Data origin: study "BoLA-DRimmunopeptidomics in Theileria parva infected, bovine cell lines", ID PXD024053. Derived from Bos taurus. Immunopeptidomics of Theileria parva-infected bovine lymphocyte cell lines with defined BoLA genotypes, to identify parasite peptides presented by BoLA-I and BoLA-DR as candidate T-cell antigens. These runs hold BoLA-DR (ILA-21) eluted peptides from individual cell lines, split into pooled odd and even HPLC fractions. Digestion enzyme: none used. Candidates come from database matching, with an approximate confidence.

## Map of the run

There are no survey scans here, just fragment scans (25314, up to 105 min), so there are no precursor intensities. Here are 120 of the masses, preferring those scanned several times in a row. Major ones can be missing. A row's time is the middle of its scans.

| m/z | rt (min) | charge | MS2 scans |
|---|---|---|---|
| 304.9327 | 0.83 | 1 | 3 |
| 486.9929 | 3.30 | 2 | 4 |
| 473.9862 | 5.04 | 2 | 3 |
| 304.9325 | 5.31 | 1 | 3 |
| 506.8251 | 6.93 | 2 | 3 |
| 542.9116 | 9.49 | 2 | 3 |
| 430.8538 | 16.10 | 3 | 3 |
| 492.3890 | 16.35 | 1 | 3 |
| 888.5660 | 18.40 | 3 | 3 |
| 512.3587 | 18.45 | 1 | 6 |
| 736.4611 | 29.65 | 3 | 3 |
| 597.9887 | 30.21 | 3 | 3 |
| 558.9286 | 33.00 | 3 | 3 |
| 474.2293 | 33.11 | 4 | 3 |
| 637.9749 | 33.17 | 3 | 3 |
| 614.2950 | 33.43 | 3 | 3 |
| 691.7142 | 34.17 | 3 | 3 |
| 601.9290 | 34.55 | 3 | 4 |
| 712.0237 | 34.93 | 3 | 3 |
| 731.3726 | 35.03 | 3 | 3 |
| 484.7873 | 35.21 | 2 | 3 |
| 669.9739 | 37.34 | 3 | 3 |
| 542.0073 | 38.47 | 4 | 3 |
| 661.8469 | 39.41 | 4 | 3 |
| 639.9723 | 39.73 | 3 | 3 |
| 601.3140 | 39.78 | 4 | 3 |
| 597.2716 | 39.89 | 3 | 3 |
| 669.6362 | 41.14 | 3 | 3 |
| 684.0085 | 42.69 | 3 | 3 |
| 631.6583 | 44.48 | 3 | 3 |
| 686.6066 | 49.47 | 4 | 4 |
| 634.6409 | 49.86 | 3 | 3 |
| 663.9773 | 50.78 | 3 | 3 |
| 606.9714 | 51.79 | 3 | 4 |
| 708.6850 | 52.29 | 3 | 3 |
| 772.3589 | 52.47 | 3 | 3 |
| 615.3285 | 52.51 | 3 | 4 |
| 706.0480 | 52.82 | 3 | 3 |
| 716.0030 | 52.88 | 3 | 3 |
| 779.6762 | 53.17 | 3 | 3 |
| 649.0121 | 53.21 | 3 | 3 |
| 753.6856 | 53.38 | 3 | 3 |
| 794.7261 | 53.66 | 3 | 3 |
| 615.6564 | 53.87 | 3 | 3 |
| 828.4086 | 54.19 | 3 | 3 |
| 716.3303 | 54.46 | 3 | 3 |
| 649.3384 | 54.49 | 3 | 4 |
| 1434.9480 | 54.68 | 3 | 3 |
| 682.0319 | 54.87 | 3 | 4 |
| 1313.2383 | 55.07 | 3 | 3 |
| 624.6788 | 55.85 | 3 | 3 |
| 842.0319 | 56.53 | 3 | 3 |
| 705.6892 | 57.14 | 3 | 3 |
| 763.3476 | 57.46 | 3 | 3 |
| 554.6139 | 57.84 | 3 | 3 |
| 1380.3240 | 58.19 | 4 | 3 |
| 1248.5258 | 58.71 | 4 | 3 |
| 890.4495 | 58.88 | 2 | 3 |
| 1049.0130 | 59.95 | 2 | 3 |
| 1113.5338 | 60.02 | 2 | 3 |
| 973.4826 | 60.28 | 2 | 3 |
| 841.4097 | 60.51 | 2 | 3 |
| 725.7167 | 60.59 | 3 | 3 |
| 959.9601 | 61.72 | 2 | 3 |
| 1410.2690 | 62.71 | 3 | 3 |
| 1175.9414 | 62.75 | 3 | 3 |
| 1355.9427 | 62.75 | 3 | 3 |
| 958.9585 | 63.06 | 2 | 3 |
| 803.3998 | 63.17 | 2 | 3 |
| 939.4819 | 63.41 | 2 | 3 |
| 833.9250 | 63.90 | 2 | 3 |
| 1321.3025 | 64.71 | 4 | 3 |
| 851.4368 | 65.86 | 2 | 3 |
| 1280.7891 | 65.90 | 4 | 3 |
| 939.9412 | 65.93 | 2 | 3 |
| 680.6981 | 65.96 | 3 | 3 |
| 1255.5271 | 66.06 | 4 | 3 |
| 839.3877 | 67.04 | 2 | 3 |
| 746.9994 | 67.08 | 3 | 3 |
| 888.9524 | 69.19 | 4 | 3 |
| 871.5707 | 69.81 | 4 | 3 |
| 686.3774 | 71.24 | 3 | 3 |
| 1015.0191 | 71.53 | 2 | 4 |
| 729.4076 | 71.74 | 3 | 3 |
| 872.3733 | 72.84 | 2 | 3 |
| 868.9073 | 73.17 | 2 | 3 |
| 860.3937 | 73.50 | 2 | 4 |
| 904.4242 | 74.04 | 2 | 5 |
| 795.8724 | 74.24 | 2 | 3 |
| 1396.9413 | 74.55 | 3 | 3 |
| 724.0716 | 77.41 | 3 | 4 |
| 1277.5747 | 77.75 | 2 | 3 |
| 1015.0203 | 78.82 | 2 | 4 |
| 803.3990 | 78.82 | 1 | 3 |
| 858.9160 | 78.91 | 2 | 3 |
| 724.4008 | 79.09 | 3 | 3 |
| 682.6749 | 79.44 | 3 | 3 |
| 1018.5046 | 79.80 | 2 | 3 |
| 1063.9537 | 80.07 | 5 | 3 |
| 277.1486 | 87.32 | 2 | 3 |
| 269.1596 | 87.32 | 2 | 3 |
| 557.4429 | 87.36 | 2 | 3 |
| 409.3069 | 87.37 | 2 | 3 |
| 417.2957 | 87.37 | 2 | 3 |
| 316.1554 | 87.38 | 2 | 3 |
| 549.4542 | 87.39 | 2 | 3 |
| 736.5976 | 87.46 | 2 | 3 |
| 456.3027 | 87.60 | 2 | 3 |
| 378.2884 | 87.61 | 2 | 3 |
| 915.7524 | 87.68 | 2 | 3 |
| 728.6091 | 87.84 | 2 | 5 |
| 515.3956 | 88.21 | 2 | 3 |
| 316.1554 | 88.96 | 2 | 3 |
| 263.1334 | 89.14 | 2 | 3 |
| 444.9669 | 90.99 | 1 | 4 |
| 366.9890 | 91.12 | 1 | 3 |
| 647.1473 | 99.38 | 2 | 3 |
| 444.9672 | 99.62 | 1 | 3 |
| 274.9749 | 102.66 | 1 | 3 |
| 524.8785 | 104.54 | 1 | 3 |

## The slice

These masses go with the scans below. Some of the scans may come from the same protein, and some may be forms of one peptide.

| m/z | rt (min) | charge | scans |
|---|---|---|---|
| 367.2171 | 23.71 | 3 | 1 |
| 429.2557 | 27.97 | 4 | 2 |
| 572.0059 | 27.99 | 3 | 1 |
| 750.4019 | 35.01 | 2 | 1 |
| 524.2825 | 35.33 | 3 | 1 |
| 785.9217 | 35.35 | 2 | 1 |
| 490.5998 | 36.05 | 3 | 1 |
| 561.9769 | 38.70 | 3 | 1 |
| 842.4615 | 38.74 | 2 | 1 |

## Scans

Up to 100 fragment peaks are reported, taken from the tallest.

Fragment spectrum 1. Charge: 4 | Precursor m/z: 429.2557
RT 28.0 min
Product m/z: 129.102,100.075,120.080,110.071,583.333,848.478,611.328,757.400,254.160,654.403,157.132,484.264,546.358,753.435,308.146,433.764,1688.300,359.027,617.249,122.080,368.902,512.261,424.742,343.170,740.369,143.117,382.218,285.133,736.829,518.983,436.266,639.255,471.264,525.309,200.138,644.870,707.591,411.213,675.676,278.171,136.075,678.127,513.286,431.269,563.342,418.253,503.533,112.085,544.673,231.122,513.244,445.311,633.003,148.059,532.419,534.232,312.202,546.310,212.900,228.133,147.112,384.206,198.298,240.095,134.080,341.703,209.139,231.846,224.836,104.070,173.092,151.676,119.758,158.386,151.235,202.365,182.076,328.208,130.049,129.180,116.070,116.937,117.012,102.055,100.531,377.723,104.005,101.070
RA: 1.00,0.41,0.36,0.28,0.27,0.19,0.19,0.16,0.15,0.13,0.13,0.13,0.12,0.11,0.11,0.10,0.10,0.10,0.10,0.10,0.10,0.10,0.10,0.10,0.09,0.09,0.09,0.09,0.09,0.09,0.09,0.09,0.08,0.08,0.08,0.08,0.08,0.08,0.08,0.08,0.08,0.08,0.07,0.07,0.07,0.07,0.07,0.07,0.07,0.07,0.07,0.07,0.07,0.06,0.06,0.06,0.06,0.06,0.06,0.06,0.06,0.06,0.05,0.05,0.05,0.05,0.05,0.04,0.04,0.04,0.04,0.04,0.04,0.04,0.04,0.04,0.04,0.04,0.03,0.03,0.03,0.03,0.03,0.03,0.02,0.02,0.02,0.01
Putative peptide: VAKHFVALSTNTAKVK (prob. 99%)
Fragment matches:
mz,ion
110.07,immonium H
120.08,immonium F
129.10,y1-H2O
143.12,a2
147.11,y1
341.70,b6(2+)
418.25,b4-H2O
424.74,y8(2+)
433.76,b8(2+)
436.27,b4
445.31,y4
484.26,int(AKHF)
546.36,y5
583.33,b5
753.44,b7
848.48,y8

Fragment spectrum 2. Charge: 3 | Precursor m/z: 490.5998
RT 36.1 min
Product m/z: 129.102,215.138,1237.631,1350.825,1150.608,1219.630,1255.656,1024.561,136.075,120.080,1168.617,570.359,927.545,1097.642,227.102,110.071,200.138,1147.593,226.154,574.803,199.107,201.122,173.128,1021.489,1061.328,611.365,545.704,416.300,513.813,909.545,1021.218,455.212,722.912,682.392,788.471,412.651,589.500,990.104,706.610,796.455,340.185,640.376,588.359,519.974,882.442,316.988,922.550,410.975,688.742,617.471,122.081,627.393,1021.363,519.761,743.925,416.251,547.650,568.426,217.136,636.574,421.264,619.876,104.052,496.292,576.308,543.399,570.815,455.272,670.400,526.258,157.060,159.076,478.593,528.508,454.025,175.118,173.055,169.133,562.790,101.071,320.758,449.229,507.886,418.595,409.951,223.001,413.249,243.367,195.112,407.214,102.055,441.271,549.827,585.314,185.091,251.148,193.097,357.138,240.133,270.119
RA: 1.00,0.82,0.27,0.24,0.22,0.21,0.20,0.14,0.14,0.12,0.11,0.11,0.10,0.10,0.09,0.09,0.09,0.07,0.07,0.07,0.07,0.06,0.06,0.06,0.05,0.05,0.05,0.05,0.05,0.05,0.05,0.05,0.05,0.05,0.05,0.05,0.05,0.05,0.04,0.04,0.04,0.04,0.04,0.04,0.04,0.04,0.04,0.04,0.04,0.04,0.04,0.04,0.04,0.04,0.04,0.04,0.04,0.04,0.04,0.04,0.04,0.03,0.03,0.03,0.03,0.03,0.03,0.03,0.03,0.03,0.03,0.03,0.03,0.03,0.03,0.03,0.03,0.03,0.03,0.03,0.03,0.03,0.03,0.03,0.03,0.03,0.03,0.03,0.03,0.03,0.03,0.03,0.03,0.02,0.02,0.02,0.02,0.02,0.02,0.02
Putative peptide: AKKIEPELDGSSPV (prob. 98%)
Fragment matches:
mz,ion
102.06,immonium E
200.14,b2
215.14,y2
340.19,int(IEP)
455.21,int(PELD)
455.27,b8(2+)
570.36,b5
796.46,b7
909.55,b8
1024.56,b9
1150.61,b11-H2O
1168.62,b11
1237.63,b12-H2O
1255.66,b12

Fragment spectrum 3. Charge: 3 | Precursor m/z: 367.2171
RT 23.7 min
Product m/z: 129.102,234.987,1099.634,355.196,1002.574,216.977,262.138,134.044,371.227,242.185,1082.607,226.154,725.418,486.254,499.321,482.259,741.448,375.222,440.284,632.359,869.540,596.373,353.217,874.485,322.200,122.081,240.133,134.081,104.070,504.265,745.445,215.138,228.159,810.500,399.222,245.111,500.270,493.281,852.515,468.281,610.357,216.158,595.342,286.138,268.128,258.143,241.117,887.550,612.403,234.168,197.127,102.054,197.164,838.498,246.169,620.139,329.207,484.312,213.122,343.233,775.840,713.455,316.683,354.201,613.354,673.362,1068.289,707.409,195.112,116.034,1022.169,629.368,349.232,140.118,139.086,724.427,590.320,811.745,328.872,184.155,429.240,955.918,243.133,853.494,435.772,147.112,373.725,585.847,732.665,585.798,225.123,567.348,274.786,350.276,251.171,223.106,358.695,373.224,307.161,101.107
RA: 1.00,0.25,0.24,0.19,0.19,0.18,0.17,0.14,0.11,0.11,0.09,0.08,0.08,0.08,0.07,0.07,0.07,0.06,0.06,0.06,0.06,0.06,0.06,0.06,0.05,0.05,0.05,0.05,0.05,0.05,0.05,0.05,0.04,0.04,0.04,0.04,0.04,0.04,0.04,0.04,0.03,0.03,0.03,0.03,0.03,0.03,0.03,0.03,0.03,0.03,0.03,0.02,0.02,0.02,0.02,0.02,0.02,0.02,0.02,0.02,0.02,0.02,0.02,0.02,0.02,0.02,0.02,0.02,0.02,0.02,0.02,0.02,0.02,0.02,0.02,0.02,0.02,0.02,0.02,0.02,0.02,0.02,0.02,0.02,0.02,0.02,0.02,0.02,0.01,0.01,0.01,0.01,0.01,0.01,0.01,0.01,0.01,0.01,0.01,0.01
Putative peptide: no peptide assigned

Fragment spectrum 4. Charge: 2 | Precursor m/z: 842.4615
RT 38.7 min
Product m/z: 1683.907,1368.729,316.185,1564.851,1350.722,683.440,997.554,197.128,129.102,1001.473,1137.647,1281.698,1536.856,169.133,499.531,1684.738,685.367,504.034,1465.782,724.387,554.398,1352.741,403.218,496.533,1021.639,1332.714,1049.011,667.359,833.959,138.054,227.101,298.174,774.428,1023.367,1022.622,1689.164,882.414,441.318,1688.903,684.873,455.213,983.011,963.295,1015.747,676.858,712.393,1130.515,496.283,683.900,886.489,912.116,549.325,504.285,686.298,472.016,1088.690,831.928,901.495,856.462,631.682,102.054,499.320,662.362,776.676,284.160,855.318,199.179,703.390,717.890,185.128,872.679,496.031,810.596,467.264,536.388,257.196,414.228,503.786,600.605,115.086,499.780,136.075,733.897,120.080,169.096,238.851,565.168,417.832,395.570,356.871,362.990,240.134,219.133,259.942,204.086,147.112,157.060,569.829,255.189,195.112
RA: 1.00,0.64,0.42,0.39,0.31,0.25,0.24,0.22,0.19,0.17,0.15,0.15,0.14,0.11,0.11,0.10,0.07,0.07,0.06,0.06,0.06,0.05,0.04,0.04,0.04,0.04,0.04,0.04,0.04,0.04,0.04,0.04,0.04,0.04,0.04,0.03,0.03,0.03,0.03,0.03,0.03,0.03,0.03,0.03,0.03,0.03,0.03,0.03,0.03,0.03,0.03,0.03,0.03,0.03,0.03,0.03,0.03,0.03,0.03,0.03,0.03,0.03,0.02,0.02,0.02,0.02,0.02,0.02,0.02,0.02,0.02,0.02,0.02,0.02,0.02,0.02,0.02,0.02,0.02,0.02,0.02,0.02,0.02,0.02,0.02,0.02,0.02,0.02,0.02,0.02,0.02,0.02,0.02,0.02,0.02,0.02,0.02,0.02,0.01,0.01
Putative peptide: LAKKIEPELDGSSPVT (prob. 99%)
Fragment matches:
mz,ion
102.05,y1-H2O
169.13,int(PV-CO)
185.13,b2
197.13,int(PV)
219.13,y2
227.10,int(EP)
257.20,int(KK)
284.16,int(SPV)
298.17,y3-H2O
316.19,y3
403.22,y4
441.32,b4
455.21,int(PELD)
499.32,int(KKIE)
536.39,b5-H2O
554.40,b5
683.44,b6
684.87,b13(2+)
724.39,b14-H2O(2+)
1001.47,y10
1022.62,b9
1130.52,y11
1137.65,b10
1281.70,b12
1350.72,b13-H2O
1368.73,b13
1465.78,b14
1536.86,a15
1564.85,b15
1683.91,parent

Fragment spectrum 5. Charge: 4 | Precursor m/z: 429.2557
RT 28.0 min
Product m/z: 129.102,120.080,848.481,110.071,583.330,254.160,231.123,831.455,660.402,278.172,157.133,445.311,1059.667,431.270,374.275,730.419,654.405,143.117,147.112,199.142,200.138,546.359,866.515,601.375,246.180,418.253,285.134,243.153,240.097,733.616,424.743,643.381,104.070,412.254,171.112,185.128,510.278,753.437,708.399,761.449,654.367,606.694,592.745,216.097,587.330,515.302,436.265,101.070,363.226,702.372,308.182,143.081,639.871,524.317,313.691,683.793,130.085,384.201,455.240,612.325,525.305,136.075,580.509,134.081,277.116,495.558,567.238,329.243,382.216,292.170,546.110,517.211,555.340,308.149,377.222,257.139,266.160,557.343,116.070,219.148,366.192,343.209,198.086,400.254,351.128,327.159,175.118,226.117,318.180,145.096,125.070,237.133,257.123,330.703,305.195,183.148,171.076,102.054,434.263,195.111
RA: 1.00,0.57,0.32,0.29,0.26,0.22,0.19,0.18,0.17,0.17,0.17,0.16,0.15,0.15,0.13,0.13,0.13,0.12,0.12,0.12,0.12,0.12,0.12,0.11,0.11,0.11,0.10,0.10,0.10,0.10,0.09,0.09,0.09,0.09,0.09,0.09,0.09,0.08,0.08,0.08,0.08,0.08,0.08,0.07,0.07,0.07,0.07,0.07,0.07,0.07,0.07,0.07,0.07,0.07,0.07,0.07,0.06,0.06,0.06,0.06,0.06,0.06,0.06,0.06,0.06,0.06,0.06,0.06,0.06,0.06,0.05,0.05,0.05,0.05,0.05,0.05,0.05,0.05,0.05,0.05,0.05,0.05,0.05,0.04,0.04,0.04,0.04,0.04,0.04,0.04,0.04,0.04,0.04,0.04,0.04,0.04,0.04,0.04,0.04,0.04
The same precursor as scan 1 and at about the same time. The peaks in common include scan 1's b4, b5, b7, y1, y4, y5, y8 and y8(2+).
Putative peptide: VAKHFVALSTNTAKVK (prob. 99%)
Fragment matches:
mz,ion
110.07,immonium H
120.08,immonium F
129.10,y1-H2O
130.09,y1-NH3
143.12,a2
147.11,y1
171.11,b2
246.18,y2
292.17,b5(2+)
318.18,int(FVA)
330.70,y6(2+)
374.28,y3
377.22,b7(2+)
384.20,int(HFV)
400.25,int(TAKV)
418.25,b4-H2O
424.74,y8(2+)
436.27,b4
445.31,y4
455.24,int(HFVA)
515.30,y14(3+)
546.36,y5
555.34,a5
583.33,b5
639.87,y12(2+)
643.38,y6-NH3
660.40,y6
708.40,y13(2+)
753.44,b7
761.45,y7
831.46,y8-NH3
848.48,y8
866.52,b8

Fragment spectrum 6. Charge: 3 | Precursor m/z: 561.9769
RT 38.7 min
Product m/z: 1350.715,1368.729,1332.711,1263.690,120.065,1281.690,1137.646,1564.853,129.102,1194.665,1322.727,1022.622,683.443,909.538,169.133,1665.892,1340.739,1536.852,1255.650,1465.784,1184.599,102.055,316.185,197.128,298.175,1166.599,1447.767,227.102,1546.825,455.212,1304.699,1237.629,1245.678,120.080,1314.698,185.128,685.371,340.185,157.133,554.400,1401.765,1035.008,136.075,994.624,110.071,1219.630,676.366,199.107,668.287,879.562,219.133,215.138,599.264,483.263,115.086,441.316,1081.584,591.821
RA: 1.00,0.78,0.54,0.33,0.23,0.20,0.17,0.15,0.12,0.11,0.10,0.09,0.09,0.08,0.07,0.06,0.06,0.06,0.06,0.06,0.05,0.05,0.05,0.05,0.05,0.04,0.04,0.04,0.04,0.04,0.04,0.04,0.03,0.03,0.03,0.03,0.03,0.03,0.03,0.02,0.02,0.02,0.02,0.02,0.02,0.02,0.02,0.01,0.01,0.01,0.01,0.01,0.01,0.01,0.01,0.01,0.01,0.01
The same neutral mass as scan 4, at another charge and at about the same time. The peaks in common include scan 4's b9, b10, b12, b13, b14, b15, y2 and y3.
Putative peptide: LAKKIEPELDGSSPVT (prob. 99%)
Fragment matches:
mz,ion
102.06,y1-H2O
120.07,y1
157.13,a2
169.13,int(PV-CO)
185.13,b2
197.13,int(PV)
199.11,int(EP-CO)
219.13,y2
227.10,int(EP)
298.18,y3-H2O
316.19,y3
340.19,int(IEP)
441.32,b4
455.21,int(PELD)
554.40,b5
599.26,int(PELDGS)
683.44,b6
909.54,b8
994.62,a9
1022.62,b9
1137.65,b10
1194.67,b11
1263.69,b12-H2O
1281.69,b12
1340.74,a13
1350.72,b13-H2O
1368.73,b13
1447.77,b14-H2O
1465.78,b14
1536.85,a15
1564.85,b15

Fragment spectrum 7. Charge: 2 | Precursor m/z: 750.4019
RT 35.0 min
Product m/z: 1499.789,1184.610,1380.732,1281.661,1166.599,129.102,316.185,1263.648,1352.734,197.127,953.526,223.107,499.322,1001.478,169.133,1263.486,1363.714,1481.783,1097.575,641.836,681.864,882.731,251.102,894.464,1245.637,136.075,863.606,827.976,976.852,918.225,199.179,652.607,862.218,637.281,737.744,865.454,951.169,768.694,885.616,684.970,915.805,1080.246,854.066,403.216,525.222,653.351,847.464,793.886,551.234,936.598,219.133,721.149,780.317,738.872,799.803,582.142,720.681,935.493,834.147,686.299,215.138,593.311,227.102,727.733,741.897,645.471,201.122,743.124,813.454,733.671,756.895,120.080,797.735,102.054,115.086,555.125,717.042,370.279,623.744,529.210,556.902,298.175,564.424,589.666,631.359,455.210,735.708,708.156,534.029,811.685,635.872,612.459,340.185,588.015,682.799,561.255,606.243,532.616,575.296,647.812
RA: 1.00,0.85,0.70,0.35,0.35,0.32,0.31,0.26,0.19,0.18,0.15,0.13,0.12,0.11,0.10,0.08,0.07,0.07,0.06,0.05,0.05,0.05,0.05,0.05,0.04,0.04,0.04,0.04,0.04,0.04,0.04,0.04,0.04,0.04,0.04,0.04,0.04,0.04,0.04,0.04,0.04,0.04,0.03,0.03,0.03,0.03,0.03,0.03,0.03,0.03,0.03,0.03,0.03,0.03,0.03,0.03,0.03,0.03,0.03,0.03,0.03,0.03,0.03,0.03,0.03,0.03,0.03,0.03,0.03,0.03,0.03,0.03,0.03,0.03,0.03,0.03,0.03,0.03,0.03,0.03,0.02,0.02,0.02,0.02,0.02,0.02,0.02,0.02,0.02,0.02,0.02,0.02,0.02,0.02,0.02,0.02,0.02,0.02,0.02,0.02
Compared with scan 4, the neutral mass is about 184.12 Da lighter. Shared peaks include that scan's y2, y3, y4 and y10. Shifted by that mass: scan 4's b5 to 370.28 (b3 here), b6 to 499.32 (b4 here), b10 to 953.53 (b8 here), b12 to 1097.58 (b10 here), b13 to 1184.61 (b11 here).
Putative peptide: KKIEPELDGSSPVT (prob. 99%)
Fragment matches:
mz,ion
102.05,y1-H2O
169.13,int(PV-CO)
197.13,int(PV)
201.12,y2-H2O
219.13,y2
227.10,int(EP)
298.18,y3-H2O
316.19,y3
340.19,int(IEP)
370.28,b3
403.22,y4
455.21,int(PELD)
499.32,b4
681.86,b13-H2O(2+)
953.53,b8
1001.48,y10
1097.58,b10
1166.60,b11-H2O
1184.61,b11
1263.65,b12-H2O
1281.66,b12
1352.73,a13
1363.71,b13-NH3
1380.73,b13
1499.79,parent

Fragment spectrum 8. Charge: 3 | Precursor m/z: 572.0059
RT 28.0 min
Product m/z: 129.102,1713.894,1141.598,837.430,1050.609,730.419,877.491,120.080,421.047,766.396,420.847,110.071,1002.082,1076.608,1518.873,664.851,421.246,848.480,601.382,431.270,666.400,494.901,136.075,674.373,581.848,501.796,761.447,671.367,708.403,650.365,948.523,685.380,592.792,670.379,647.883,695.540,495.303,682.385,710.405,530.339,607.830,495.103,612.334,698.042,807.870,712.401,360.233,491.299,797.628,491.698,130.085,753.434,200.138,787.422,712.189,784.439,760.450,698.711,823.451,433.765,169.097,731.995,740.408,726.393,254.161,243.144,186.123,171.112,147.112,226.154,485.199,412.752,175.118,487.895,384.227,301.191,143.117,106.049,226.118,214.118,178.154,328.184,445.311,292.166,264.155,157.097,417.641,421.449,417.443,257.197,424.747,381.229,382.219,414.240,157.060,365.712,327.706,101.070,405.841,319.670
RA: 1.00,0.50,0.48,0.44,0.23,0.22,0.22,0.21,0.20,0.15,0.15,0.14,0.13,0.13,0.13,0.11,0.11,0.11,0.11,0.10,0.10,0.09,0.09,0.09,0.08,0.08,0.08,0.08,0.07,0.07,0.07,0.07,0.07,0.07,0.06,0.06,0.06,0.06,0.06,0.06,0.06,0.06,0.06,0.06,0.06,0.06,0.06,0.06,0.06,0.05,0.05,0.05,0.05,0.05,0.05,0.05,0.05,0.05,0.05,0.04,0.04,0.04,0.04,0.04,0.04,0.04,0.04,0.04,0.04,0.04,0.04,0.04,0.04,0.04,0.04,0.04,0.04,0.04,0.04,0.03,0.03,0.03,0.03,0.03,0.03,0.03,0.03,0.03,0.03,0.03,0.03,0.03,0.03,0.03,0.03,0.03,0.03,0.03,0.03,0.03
The same neutral mass as scan 1, at another charge and at about the same time. Recurring here: scan 1's b7, b8(2+), y1, y4, y8 and y8(2+).
Putative peptide: VAKHFVALSTNTAKVK (prob. 90%)
Fragment matches:
mz,ion
110.07,immonium H
120.08,immonium F
129.10,y1-H2O
130.09,y1-NH3
143.12,a2
147.11,y1
171.11,b2
292.17,b5(2+)
381.23,y7(2+)
424.75,y8(2+)
433.77,b8(2+)
445.31,y4
708.40,y13(2+)
726.39,b14-NH3(2+)
753.43,b7
761.45,y7
784.44,b15(2+)
848.48,y8

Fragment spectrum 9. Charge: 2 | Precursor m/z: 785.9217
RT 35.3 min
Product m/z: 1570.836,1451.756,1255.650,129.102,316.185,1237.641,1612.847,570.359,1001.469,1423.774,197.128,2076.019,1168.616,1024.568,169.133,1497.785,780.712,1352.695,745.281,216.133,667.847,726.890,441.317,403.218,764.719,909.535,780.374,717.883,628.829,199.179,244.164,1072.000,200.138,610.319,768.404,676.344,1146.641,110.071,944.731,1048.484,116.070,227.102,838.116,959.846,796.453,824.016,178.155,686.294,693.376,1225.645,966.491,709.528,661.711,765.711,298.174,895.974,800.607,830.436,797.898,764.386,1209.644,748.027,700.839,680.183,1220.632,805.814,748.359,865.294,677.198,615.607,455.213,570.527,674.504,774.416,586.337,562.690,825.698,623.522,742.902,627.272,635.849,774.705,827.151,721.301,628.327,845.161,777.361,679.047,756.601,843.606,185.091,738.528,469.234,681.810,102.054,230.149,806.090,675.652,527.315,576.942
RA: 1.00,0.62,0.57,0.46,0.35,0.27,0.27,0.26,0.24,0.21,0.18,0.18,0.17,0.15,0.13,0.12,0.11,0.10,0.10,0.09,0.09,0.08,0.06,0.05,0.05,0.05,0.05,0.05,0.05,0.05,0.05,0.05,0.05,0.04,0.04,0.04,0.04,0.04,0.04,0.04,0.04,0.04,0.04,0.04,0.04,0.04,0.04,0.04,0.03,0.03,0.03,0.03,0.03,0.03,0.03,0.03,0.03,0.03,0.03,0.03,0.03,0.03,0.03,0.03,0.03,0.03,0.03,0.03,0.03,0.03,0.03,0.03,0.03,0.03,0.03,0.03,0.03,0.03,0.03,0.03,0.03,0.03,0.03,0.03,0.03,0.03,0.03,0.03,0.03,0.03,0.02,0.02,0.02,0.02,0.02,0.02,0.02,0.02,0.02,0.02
Relative to scan 7, this peptide measures about 71.04 Da heavier. Shared peaks include that scan's y3, y4 and y10. Moved by the same mass: scan 7's b3 to 441.32 (b4 here), b4 to 570.36 (b5 here), b8 to 1024.57 (b9 here), b10 to 1168.62 (b11 here), b11 to 1255.65 (b12 here).
Putative peptide: AKKIEPELDGSSPVT (prob. 99%)
Fragment matches:
mz,ion
102.05,y1-H2O
200.14,b2
298.17,y3-H2O
316.19,y3
403.22,y4
441.32,b4
455.21,int(PELD)
570.36,b5
628.33,b12(2+)
667.85,b13-H2O(2+)
796.45,b7
909.54,b8
1001.47,y10
1024.57,b9
1168.62,b11
1237.64,b12-H2O
1255.65,b12
1352.70,b13
1423.77,a14
1451.76,b14
1570.84,parent

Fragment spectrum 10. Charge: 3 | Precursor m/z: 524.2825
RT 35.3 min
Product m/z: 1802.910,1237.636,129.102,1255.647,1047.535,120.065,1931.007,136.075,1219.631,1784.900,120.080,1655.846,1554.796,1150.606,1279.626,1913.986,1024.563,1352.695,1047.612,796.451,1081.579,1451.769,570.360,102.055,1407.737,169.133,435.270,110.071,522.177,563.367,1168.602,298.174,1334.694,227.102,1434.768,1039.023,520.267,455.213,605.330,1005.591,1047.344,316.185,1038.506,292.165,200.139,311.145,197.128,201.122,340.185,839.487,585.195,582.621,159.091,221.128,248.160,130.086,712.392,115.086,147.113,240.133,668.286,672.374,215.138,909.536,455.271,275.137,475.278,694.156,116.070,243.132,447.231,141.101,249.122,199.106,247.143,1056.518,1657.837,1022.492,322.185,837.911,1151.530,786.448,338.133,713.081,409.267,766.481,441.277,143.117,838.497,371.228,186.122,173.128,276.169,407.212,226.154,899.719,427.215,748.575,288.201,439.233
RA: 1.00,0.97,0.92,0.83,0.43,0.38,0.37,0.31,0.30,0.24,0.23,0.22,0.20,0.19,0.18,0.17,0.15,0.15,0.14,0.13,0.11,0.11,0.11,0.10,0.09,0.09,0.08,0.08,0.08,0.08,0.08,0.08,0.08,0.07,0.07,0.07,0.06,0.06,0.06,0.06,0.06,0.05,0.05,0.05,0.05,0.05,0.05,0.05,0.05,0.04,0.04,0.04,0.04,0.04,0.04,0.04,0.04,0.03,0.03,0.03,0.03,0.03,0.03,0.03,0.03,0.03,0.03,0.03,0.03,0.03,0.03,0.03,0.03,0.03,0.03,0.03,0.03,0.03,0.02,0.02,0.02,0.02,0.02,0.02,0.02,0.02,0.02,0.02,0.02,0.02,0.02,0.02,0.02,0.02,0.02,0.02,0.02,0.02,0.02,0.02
The same neutral mass as scan 9, at another charge and at about the same time. The peaks in common include scan 9's b7, b8, b9, b11, b12, b13, b14 and y3.
Putative peptide: AKKIEPELDGSSPVT (prob. 99%)
Fragment matches:
mz,ion
102.06,y1-H2O
120.07,y1
200.14,b2
201.12,y2-H2O
298.17,y3-H2O
316.19,y3
340.19,int(IEP)
371.23,int(KIE)
455.21,int(PELD)
455.27,b8(2+)
570.36,b5
796.45,b7
909.54,b8
1024.56,b9
1081.58,b10
1150.61,b11-H2O
1168.60,b11
1237.64,b12-H2O
1255.65,b12
1334.69,b13-H2O
1352.70,b13
1451.77,b14

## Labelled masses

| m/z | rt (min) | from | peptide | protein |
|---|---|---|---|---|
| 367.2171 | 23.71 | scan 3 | no label | - |
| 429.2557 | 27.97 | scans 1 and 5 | VAKHFVALSTNTAKVK | GPI |
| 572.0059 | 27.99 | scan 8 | VAKHFVALSTNTAKVK | GPI |
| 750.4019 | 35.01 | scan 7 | KKIEPELDGSSPVT | GPI |
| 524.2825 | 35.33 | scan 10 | AKKIEPELDGSSPVT | GPI |
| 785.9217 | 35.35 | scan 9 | AKKIEPELDGSSPVT | GPI |
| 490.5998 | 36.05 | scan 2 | AKKIEPELDGSSPV | GPI |
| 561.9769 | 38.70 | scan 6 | LAKKIEPELDGSSPVT | GPI |
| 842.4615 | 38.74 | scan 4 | LAKKIEPELDGSSPVT | GPI |

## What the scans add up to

- Scans 1, 2, 4, 5, 6, 7, 8, 9 and 10: 5 peptides of Glucose-6-phosphate isomerase (GPI, Q3ZBD7). These scans cover residues 239-254 and 521-536 of its 557 residues.